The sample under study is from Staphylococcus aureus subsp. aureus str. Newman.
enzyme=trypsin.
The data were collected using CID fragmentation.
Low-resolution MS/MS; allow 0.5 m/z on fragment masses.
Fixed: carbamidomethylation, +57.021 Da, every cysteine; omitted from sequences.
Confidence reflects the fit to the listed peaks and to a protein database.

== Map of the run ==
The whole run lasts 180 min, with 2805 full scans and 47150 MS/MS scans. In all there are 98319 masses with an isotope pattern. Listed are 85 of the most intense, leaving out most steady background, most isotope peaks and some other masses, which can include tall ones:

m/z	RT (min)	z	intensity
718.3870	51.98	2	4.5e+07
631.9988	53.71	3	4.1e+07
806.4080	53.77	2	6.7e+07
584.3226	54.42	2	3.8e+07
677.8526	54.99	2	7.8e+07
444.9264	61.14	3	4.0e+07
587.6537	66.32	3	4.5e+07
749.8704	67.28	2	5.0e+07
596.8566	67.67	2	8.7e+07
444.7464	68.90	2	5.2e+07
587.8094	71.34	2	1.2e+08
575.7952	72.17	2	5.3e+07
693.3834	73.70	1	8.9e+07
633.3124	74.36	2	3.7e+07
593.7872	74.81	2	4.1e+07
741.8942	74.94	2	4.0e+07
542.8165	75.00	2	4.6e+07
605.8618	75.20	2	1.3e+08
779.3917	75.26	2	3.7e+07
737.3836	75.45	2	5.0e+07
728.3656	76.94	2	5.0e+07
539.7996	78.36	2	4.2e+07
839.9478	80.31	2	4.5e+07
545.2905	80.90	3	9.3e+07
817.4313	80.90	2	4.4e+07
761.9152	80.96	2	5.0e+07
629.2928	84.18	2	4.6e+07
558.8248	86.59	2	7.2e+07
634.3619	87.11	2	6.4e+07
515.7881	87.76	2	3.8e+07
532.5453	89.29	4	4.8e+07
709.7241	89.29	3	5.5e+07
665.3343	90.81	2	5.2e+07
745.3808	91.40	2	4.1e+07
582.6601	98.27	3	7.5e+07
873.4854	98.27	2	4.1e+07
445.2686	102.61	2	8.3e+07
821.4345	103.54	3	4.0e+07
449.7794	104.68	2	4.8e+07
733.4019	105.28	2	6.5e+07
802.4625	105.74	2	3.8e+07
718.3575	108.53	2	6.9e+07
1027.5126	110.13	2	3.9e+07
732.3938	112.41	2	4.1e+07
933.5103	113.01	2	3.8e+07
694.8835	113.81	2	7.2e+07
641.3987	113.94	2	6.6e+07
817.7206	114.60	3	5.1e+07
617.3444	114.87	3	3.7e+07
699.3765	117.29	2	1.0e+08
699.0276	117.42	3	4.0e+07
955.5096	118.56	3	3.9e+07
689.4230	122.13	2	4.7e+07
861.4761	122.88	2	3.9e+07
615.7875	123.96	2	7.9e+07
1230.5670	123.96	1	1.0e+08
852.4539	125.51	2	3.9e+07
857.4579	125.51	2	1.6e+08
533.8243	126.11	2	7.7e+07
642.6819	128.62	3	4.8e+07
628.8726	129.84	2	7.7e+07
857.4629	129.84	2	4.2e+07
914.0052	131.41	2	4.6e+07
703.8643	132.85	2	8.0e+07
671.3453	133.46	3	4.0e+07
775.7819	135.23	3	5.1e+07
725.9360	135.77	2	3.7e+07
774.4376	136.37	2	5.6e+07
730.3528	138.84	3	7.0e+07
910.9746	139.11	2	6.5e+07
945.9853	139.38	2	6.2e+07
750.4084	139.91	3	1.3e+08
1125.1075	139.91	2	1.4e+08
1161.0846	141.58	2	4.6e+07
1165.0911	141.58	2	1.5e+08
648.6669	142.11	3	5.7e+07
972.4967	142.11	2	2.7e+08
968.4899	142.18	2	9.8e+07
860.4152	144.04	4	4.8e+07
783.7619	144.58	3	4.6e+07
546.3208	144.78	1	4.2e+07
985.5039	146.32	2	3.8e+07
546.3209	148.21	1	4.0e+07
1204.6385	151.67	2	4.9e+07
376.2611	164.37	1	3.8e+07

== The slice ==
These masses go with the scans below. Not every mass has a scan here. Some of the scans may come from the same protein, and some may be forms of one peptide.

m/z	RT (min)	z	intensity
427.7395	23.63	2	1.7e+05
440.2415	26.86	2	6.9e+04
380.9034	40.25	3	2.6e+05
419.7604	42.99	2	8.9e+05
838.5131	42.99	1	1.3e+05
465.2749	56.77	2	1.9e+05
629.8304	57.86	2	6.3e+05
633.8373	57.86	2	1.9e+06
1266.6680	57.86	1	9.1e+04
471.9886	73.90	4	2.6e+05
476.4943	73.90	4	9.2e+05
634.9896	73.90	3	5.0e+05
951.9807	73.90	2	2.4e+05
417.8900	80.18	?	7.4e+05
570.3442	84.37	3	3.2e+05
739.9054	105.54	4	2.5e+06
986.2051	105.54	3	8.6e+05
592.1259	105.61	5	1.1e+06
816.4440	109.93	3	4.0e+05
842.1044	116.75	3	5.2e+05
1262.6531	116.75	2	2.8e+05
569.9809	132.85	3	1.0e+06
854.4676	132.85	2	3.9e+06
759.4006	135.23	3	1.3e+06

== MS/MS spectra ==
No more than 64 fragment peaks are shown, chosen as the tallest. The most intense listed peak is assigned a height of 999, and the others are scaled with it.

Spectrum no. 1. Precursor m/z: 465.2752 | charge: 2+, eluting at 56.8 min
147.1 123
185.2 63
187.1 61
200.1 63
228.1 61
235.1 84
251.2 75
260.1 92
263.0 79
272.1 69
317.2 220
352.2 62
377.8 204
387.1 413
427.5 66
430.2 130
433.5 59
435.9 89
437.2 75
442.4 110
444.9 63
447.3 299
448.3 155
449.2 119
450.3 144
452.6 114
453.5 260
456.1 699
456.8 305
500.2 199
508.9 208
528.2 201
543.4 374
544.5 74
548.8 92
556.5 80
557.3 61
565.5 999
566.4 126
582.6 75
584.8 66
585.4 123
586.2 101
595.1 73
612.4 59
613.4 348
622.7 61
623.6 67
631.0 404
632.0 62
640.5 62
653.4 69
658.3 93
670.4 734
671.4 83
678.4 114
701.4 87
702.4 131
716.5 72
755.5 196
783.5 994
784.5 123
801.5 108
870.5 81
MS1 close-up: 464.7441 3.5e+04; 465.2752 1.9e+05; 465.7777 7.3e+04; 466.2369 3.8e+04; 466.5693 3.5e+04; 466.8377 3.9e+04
Explained peaks:
147.1: y1
260.1: y2
317.2: y3
430.2: y4
543.4: y5
658.3: y6
272.1: b2
387.1: b3
500.2: b4
613.4: b5
670.4: b6
783.5: b7
640.5: y6-H2O
653.4: b6-NH3
755.5: y7-H2O or a7
456.1: p-H2O^2+
544.5: y5 M+1
671.4: b6 M+1
784.5: b7 M+1
Candidate sequences:
- RDDLLGLK (0.99)

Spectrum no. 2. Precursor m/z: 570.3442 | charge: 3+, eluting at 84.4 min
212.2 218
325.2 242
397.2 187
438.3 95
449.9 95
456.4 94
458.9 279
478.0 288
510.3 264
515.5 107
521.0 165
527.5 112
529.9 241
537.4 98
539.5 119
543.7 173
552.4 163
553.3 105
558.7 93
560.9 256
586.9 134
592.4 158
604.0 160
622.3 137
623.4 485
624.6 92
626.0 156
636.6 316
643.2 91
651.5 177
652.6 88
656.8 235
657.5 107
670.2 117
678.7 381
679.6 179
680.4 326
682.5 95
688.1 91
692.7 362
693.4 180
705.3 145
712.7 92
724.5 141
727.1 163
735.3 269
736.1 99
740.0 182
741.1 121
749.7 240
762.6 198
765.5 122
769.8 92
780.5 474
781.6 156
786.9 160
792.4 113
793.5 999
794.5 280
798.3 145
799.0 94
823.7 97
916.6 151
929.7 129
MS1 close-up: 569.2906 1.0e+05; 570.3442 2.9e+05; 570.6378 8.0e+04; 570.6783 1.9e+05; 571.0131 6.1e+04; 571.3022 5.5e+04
Explained peaks:
212.2: y2
325.2: y3
438.3: y4
537.4: y5
651.5: y6
780.5: y7
916.6: y8
458.9: y8^2+
515.5: y9^2+
397.2: b3
510.3: b4
623.4: b5
680.4: b6
793.5: b7
529.9: b9^2+
586.9: b10^2+
636.6: b11^2+
692.7: b12^2+
749.7: b13^2+
624.6: b5 M+1
652.6: y6 M+1
781.6: y7 M+1
794.5: b7 M+1
Candidate sequences:
- R[Label:13C(6)15N(4)]DDLLGLK[Label:13C(6)15N(2)]ENVIIGK[Label:13C(6)15N(2)] (0.99)

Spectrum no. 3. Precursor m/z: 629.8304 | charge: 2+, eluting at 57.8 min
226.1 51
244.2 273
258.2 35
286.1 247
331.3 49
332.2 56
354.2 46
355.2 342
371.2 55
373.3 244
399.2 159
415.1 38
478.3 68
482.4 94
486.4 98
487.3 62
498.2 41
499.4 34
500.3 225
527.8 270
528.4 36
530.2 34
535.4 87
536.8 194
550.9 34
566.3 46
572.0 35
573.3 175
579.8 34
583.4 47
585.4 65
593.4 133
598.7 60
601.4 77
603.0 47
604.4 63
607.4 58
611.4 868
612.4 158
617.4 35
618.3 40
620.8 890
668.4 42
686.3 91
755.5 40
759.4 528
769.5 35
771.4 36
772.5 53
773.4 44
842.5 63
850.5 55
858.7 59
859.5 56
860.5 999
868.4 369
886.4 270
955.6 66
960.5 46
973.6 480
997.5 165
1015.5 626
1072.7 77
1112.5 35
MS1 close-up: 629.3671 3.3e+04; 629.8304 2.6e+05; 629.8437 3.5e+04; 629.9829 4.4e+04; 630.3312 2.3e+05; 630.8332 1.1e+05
Explained peaks:
244.2: y2
373.3: y3
486.4: y4
573.3: y5
759.4: y7
860.5: y8
973.6: y9
1072.7: y10
536.8: y10^2+
286.1: b3
399.2: b4
500.3: b5
686.3: b7
886.4: b9
1015.5: b10
1112.5: b11
226.1: y2-H2O
355.2: y3-H2O
842.5: y8-H2O
955.6: y9-H2O
527.8: y10-H2O^2+
482.4: b5-H2O
611.4: b6-H2O
668.4: b7-H2O
755.5: b8-H2O
868.4: b9-H2O
997.5: b10-H2O
258.2: a3
620.8: p-H2O^2+
612.4: b6-H2O M+1
Candidate sequences:
- GEVLTEGSIEPK (0.99)

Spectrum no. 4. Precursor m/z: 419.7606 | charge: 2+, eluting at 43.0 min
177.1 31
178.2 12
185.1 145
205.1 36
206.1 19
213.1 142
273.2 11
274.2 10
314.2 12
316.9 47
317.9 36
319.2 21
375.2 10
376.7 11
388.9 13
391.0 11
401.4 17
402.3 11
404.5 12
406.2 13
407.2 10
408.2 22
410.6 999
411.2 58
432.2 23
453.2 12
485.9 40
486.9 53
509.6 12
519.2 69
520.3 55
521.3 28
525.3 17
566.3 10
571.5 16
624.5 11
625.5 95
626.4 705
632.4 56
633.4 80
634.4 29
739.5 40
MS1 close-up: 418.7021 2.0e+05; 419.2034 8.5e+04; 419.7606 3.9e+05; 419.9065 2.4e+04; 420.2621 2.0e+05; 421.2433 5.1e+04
Explained peaks:
626.4: y6
739.5: y7
213.1: b2
185.1: a2
410.6: p-H2O^2+
Candidate sequences:
- VLTDAAIK[Label:13C(6)15N(2)] (0.98)

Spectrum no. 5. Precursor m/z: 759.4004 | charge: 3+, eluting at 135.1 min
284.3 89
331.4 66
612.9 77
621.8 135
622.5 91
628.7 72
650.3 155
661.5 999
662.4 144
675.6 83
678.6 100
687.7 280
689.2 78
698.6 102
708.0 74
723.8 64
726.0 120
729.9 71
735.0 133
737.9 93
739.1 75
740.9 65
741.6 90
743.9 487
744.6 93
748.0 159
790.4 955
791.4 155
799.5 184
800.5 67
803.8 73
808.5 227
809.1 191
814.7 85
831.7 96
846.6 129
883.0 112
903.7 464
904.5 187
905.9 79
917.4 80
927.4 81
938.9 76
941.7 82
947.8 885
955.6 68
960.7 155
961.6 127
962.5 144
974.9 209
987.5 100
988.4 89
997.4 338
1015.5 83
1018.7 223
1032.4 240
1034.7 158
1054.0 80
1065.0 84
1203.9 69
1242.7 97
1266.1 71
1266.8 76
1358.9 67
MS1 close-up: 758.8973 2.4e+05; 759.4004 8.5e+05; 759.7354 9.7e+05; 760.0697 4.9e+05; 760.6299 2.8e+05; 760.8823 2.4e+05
Explained peaks:
661.5: y5
331.4: y5^2+
790.4: y6
903.7: y7
1034.7: y8
726.0: y12^2+
846.6: y14^2+
947.8: y16^2+
997.4: y17^2+
1054.0: y18^2+
284.3: b3
698.6: b7
955.6: b9
1242.7: b12
621.8: b12^2+
687.7: b13^2+
743.9: b14^2+
987.5: b18^2+
612.9: b12-H2O^2+
678.6: b13-H2O^2+
808.5: b15^2+ or b8-H2O
662.4: y5 M+1
791.4: y6 M+1
904.5: y7 M+1
Candidate sequences:
- GLLVSDIKEGTEMIEPFIER (0.99)

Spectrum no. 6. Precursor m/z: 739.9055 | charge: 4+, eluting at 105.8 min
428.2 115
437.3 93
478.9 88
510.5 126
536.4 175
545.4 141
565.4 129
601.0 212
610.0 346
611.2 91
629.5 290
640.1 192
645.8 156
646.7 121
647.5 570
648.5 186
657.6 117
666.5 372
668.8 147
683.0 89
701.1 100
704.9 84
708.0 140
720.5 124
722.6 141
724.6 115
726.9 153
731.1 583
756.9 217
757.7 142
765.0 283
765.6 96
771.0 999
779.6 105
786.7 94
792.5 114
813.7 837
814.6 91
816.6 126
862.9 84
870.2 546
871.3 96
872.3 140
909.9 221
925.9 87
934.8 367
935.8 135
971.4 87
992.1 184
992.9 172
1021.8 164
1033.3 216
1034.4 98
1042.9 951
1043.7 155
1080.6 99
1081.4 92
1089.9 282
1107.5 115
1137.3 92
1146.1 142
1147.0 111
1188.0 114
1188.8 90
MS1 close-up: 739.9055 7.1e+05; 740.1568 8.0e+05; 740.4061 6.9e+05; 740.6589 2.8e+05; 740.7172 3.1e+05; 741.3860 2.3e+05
Explained peaks:
565.4: y5
666.5: y6
1021.8: y9
813.7: y14^2+
870.2: y15^2+
934.8: y16^2+
1042.9: y18^2+
1107.5: y19^2+
510.5: b4
647.5: b5
545.4: b9^2+
610.0: b10^2+
862.9: b14^2+
1033.3: b17^2+
1089.9: b18^2+
629.5: b5-H2O
779.6: y7 or b13^2+
648.5: b5 M+1
Candidate sequences:
- ETIR[Label:13C(6)15N(4)]HPETDEIIIR[Label:13C(6)15N(4)]PDELITPEIAK[Label:13C(6)15N(2)] (0.99)

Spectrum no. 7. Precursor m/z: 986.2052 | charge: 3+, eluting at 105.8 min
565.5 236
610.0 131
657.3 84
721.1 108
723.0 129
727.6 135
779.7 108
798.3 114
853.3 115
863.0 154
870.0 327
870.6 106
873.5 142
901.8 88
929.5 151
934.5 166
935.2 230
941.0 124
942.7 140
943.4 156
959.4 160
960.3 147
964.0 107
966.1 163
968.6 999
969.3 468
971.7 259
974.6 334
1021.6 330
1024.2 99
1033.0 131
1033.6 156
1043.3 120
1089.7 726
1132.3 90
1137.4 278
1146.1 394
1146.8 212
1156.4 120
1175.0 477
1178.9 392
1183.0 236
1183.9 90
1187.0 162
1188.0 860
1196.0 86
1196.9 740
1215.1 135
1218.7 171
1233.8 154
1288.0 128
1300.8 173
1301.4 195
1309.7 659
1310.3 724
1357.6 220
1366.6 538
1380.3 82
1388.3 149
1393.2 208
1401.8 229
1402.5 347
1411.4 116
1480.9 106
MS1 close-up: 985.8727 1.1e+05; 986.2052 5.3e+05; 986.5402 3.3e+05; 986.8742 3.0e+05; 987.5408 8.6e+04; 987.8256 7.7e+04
Same neutral mass as scan 6, at another charge and at about the same time. Recurring here: that scan's b10^2+, b17^2+, y5, y9, y15^2+ and y16^2+.
Explained peaks:
565.5: y5
1021.6: y9
1233.8: y11
870.0: y15^2+
934.5: y16^2+
943.4: y24^3+
873.5: b7
974.6: b8
1218.7: b10
610.0: b10^2+
723.0: b12^2+
968.6: b16^2+
1033.0: b17^2+
1146.1: b19^2+
1196.9: b20^2+
1309.7: b22^2+
1366.6: b23^2+
1401.8: b24^2+
727.6: b6-NH3
1024.2: b17-H2O^2+
1137.4: b19-H2O^2+
1188.0: b20-H2O^2+
1300.8: b22-H2O^2+
779.7: b13^2+ or y7
1089.7: b18^2+ or b9
Candidate sequences:
- ETIR[Label:13C(6)15N(4)]HPETDEIIIR[Label:13C(6)15N(4)]PDELITPEIAK[Label:13C(6)15N(2)] (0.99)

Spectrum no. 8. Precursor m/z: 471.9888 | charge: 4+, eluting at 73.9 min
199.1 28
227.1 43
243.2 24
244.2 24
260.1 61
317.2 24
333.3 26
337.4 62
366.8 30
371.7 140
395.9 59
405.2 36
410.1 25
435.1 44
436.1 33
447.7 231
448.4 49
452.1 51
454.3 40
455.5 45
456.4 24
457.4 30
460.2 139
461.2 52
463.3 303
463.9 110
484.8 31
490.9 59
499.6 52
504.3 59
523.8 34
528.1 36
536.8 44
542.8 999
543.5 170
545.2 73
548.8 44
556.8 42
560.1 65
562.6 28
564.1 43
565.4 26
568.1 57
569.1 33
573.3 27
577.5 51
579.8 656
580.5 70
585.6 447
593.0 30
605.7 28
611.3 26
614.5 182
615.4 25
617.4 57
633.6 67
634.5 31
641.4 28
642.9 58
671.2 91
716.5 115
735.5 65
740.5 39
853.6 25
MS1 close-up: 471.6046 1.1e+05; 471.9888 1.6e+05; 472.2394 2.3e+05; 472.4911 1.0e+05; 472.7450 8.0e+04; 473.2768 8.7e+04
Explained peaks:
405.2: y3
504.3: y4
371.7: y9^3+
614.5: y10^2+
671.2: y11^2+
447.7: y11^3+
542.8: y14^3+
585.6: y15^3+
260.1: b2
545.2: b5
Candidate sequences:
- MQGVEIDDKHVEVMVR (0.99)

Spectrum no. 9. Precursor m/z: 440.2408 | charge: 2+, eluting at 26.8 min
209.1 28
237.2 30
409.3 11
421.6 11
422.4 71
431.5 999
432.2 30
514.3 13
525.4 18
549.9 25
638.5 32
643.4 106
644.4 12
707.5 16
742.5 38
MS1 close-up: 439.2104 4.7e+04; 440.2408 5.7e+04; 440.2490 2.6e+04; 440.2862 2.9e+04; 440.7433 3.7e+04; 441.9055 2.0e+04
Explained peaks:
643.4: y5
742.5: y6
237.2: b2
209.1: a2
431.5: p-H2O^2+
644.4: y5 M+1
Candidate sequences:
- HVEVMVR[Label:13C(6)15N(4)] (0.95)

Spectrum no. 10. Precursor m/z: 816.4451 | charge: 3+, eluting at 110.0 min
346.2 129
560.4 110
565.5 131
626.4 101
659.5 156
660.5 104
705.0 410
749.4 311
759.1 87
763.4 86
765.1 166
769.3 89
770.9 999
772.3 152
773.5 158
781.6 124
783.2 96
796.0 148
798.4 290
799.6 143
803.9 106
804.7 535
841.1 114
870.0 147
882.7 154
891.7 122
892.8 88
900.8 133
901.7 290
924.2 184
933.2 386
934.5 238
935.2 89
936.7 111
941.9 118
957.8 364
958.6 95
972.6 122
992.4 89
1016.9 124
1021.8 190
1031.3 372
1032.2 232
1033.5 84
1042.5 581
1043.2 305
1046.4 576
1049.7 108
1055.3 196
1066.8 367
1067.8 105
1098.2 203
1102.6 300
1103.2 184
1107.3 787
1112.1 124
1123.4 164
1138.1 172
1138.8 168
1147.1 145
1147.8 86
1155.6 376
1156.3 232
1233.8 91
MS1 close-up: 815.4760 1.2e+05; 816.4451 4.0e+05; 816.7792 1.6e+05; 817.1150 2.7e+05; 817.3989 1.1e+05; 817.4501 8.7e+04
Compared with scan 6, the neutral mass is about 509.28 Da lighter. The peaks in common include that scan's y5, y9, y15^2+, y16^2+, y18^2+ and y19^2+.
Explained peaks:
565.5: y5
1021.8: y9
1233.8: y11
870.0: y15^2+
934.5: y16^2+
992.4: y17^2+
1042.5: y18^2+
1107.3: y19^2+
1155.6: y20^2+
770.9: y20^3+
891.7: b15^2+
941.9: b16^2+
1055.3: b18^2+
1112.1: b19^2+
705.0: b12-H2O^2+
933.2: b16-H2O^2+
1102.6: b19-H2O^2+
346.2: b3-H2O or b6-H2O^2+
Candidate sequences:
- HPETDEIIIR[Label:13C(6)15N(4)]PDELITPEIAK[Label:13C(6)15N(2)] (0.99)

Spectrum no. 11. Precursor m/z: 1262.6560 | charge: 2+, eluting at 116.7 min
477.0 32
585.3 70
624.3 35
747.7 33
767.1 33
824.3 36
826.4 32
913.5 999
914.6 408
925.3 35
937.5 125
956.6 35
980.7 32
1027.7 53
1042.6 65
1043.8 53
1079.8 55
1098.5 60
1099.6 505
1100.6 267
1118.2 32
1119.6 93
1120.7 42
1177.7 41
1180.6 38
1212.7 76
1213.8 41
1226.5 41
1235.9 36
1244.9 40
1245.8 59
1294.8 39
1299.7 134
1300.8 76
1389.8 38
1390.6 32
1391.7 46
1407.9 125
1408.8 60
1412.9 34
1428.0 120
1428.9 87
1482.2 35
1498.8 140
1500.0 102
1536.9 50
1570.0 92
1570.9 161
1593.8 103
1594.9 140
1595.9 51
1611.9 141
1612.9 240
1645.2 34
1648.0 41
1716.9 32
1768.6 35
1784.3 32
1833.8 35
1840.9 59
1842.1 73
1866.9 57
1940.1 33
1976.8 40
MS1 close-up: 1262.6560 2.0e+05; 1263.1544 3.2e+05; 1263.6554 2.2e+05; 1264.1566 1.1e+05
Explained peaks:
913.5: y8
1042.6: y9
1099.6: y10
1212.7: y11
1299.7: y12
1498.8: y14
1570.0: y15
1840.9: y18
1940.1: y19
585.3: b6
1611.9: b17
1866.9: b20
937.5: b10-H2O
1079.8: b12-H2O
1294.8: b14-H2O
1407.9: b15-H2O
1593.8: b17-H2O
1594.9: b17-NH3
914.6: y8 M+1
1043.8: y9 M+1
1100.6: y10 M+1
1213.8: y11 M+1
1300.8: y12 M+1
1595.9: b17-NH3 M+1
1842.1: y18 M+1
Candidate sequences:
- VEVGEAVGTIAAQSIGEPGTQLTMR[Label:13C(6)15N(4)] (0.99)

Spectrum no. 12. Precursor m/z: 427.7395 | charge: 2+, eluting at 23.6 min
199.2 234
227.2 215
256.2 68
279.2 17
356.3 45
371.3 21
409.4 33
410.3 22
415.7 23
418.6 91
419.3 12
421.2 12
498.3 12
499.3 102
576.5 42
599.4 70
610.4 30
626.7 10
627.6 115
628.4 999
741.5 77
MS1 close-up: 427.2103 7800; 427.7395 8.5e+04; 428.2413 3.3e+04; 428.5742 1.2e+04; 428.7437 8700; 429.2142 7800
Explained peaks:
256.2: y2
371.3: y3
499.3: y5
628.4: y6
741.5: y7
227.2: b2
356.3: b3
599.4: b6
610.4: y6-H2O
409.4: b4-H2O
199.2: a2
418.6: p-H2O^2+
Candidate sequences:
- IIEAGDTK[Label:13C(6)15N(2)] (0.99)

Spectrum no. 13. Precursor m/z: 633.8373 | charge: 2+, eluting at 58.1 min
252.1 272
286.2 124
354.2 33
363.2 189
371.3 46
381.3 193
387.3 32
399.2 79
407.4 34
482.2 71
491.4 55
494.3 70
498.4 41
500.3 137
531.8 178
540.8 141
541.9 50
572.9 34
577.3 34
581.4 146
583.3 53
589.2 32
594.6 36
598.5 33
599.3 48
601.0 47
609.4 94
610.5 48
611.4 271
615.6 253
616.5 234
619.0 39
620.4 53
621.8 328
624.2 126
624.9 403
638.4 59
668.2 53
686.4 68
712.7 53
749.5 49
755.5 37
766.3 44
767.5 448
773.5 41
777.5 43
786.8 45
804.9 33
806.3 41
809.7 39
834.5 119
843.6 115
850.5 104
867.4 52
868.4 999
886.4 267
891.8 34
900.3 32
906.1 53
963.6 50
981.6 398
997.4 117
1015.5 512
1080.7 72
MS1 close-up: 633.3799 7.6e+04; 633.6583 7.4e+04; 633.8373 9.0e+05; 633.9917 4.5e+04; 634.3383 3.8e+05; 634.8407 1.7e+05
Against scan 3, the neutral mass is about 8.01 Da heavier. Shared peaks include scan 3's b3, b4, b5, b7, b9 and b10. Shifted by that mass: scan 3's y2 to 252.1, y4 to 494.3, y5 to 581.4, y7 to 767.5, y8 to 868.4.
Explained peaks:
252.1: y2
494.3: y4
581.4: y5
638.4: y6
767.5: y7
868.4: y8
981.6: y9
491.4: y9^2+
1080.7: y10
540.8: y10^2+
286.2: b3
399.2: b4
500.3: b5
686.4: b7
773.5: b8
886.4: b9
1015.5: b10
363.2: y3-H2O
620.4: y6-H2O
749.5: y7-H2O
850.5: y8-H2O
963.6: y9-H2O
531.8: y10-H2O^2+
611.4: b6-H2O
997.4: b10-H2O
371.3: a4
381.3: y3 or b4-H2O
624.9: p-H2O^2+
Candidate sequences:
- GEVLTEGSIEPK[Label:13C(6)15N(2)] (0.99)

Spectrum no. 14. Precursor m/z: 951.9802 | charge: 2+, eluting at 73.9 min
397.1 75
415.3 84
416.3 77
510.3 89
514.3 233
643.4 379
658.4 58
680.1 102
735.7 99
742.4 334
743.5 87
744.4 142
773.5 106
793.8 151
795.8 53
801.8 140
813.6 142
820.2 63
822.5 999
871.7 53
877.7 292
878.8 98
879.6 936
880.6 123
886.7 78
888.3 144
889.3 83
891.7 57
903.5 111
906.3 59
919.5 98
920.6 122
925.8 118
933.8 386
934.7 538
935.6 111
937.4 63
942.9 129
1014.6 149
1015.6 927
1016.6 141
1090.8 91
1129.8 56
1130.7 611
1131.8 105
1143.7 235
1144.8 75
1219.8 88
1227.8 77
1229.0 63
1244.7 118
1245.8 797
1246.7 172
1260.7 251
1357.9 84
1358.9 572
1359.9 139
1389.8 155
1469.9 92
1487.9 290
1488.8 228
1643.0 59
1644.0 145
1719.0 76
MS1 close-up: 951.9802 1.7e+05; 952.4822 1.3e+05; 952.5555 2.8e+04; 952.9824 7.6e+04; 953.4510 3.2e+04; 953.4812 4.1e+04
Compared with scan 9, this peptide measures about 1023.48 Da heavier. The peaks in common include that scan's y5 and y6. Moved by the same mass: scan 9's b2 to 1260.7 (b11 here).
Explained peaks:
415.3: y3
514.3: y4
643.4: y5
742.4: y6
879.6: y7
1015.6: y8
1130.7: y9
1245.8: y10
1358.9: y11
680.1: y11^2+
1487.9: y12
744.4: y12^2+
1644.0: y14
822.5: y14^2+
886.7: y15^2+
416.3: b4
658.4: b6
773.5: b7
888.3: b8
1260.7: b11
1389.8: b12
1719.0: b15
1227.8: y10-H2O
1469.9: y12-H2O
813.6: y14-H2O^2+
877.7: y15-H2O^2+
1143.7: b10-H2O
942.9: p-H2O^2+
743.5: y6 M+1
880.6: y7 M+1
889.3: b8 M+1
1016.6: y8 M+1
1131.8: y9 M+1
1144.8: b10-H2O M+1
1246.7: y10 M+1
1359.9: y11 M+1
Candidate sequences:
- MQGVEIDDK[Label:13C(6)15N(2)]HVEVMVR[Label:13C(6)15N(4)] (0.99)

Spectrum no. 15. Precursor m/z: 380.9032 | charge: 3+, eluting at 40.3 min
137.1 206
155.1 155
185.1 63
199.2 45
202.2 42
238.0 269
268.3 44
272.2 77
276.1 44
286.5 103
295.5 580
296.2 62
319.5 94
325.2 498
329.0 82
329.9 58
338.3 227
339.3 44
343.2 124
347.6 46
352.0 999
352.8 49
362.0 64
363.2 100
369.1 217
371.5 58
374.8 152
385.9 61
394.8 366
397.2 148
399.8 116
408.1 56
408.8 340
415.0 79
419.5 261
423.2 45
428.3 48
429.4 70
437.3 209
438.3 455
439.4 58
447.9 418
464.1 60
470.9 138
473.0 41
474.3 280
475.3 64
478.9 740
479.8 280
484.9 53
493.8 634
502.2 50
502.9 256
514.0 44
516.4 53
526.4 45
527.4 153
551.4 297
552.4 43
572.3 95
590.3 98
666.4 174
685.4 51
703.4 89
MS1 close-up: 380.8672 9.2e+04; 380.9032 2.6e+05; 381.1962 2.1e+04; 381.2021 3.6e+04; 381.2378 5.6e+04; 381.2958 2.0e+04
Explained peaks:
155.1: y1
268.3: y2
325.2: y3
438.3: y4
551.4: y5
666.4: y6
474.3: y8^2+
238.0: b4^2+
590.3: b5
295.5: b5^2+
703.4: b6
352.0: b6^2+
408.8: b7^2+
437.3: b8^2+
493.8: b9^2+
572.3: b5-H2O
685.4: b6-H2O
399.8: b7-H2O^2+
343.2: b3-NH3 or b6-H2O^2+
439.4: y4 M+1
552.4: y5 M+1
Candidate sequences:
- GK[Label:13C(6)15N(2)]R[Label:13C(6)15N(4)]DDLLGLK[Label:13C(6)15N(2)] (0.99)

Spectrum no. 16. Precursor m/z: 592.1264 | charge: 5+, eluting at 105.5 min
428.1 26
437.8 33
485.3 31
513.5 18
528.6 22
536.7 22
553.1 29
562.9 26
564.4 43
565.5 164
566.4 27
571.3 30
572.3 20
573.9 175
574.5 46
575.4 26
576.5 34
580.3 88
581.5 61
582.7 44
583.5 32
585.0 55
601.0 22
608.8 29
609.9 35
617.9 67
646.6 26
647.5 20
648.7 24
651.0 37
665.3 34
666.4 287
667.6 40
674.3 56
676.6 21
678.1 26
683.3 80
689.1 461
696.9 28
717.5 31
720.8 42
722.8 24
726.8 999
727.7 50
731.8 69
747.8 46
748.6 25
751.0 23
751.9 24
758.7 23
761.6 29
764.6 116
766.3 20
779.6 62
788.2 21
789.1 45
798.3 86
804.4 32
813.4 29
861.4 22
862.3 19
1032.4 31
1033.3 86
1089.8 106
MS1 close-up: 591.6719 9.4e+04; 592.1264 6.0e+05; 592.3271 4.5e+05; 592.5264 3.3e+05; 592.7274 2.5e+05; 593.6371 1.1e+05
Same neutral mass as scan 6, in a different charge state and at about the same time. Shared peaks include scan 6's b17^2+, y5 and y6.
Explained peaks:
565.5: y5
666.4: y6
1033.3: b17^2+
689.1: b17^3+
726.8: b18^3+
764.6: b19^3+
798.3: b20^3+
683.3: b17-H2O^3+
1089.8: b18^2+ or b9
566.4: y5 M+1
667.6: y6 M+1
Candidate sequences:
- ETIR[Label:13C(6)15N(4)]HPETDEIIIR[Label:13C(6)15N(4)]PDELITPEIAK[Label:13C(6)15N(2)] (0.90)

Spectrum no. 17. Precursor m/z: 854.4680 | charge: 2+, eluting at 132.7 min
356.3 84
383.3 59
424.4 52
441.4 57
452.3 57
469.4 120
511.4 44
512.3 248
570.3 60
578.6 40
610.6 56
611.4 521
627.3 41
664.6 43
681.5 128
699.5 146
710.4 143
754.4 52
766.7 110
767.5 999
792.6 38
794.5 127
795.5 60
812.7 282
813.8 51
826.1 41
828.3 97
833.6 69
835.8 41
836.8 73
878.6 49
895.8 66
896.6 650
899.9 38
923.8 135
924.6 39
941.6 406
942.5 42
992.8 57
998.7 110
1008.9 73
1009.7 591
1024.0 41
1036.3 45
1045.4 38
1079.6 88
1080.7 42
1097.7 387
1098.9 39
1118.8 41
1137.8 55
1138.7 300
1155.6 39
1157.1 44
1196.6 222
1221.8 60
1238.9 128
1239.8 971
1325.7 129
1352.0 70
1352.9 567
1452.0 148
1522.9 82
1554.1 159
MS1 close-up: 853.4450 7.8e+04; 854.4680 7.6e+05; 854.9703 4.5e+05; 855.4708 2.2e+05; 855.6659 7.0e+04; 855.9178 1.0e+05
Explained peaks:
383.3: y3
512.3: y4
611.4: y5
710.4: y6
767.5: y7
896.6: y8
1009.7: y9
1138.7: y10
1239.8: y11
1352.9: y12
1452.0: y13
1522.9: y14
826.1: y15^2+
356.3: b4
469.4: b5
570.3: b6
699.5: b7
812.7: b8
941.6: b9
998.7: b10
1097.7: b11
1196.6: b12
1325.7: b13
1554.1: b15
878.6: y8-H2O
1221.8: y11-H2O
452.3: b5-NH3
681.5: b7-H2O
794.5: b8-H2O
1079.6: b11-H2O
441.4: a5
813.8: b8 M+1
942.5: b9 M+1
1098.9: b11 M+1
Candidate sequences:
- GQAVITEIEGVVEDIK[Label:13C(6)15N(2)] (0.99)

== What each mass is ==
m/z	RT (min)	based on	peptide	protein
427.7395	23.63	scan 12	IIEAGDTK[Label:13C(6)15N(2)]	rpoC
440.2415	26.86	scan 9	HVEVMVR[Label:13C(6)15N(4)]	rpoC
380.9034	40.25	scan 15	GK[Label:13C(6)15N(2)]R[Label:13C(6)15N(4)]DDLLGLK[Label:13C(6)15N(2)]	rpoC
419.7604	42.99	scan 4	VLTDAAIK[Label:13C(6)15N(2)]	rpoC
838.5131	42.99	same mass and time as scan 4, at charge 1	VLTDAAIK[Label:13C(6)15N(2)]	rpoC
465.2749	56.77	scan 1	RDDLLGLK	rpoC
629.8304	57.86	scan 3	GEVLTEGSIEPK	rpoC
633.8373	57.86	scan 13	GEVLTEGSIEPK[Label:13C(6)15N(2)]	rpoC
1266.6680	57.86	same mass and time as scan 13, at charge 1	GEVLTEGSIEPK[Label:13C(6)15N(2)]	rpoC
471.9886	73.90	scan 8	MQGVEIDDKHVEVMVR	rpoC
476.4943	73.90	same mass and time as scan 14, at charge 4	MQGVEIDDK[Label:13C(6)15N(2)]HVEVMVR[Label:13C(6)15N(4)]	rpoC
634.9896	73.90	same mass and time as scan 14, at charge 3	MQGVEIDDK[Label:13C(6)15N(2)]HVEVMVR[Label:13C(6)15N(4)]	rpoC
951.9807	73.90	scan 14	MQGVEIDDK[Label:13C(6)15N(2)]HVEVMVR[Label:13C(6)15N(4)]	rpoC
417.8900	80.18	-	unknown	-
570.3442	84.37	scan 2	R[Label:13C(6)15N(4)]DDLLGLK[Label:13C(6)15N(2)]ENVIIGK[Label:13C(6)15N(2)]	rpoC
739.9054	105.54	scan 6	ETIR[Label:13C(6)15N(4)]HPETDEIIIR[Label:13C(6)15N(4)]PDELITPEIAK[Label:13C(6)15N(2)]	rpoC
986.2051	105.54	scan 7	ETIR[Label:13C(6)15N(4)]HPETDEIIIR[Label:13C(6)15N(4)]PDELITPEIAK[Label:13C(6)15N(2)]	rpoC
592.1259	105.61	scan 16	ETIR[Label:13C(6)15N(4)]HPETDEIIIR[Label:13C(6)15N(4)]PDELITPEIAK[Label:13C(6)15N(2)]	rpoC
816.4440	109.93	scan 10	HPETDEIIIR[Label:13C(6)15N(4)]PDELITPEIAK[Label:13C(6)15N(2)]	rpoC
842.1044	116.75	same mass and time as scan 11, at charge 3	VEVGEAVGTIAAQSIGEPGTQLTMR[Label:13C(6)15N(4)]	rpoC
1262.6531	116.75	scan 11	VEVGEAVGTIAAQSIGEPGTQLTMR[Label:13C(6)15N(4)]	rpoC
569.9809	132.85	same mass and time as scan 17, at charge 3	GQAVITEIEGVVEDIK[Label:13C(6)15N(2)]	rpoC
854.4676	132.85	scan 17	GQAVITEIEGVVEDIK[Label:13C(6)15N(2)]	rpoC
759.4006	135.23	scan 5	GLLVSDIKEGTEMIEPFIER	rpoC

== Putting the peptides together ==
- Scans 1, 2, 3, 4, 5, 6, 7, 8, 9, 10, 11, 12, 13, 14, 15, 16 and 17: 13 peptides of DNA-directed RNA polymerase subunit beta' (rpoC, P60284). These scans cover residues 827-846, 854-878, 917-941, 971-986, 1025-1036, 1061-1076, 1084-1091 and 1149-1173 of its 1207 residues.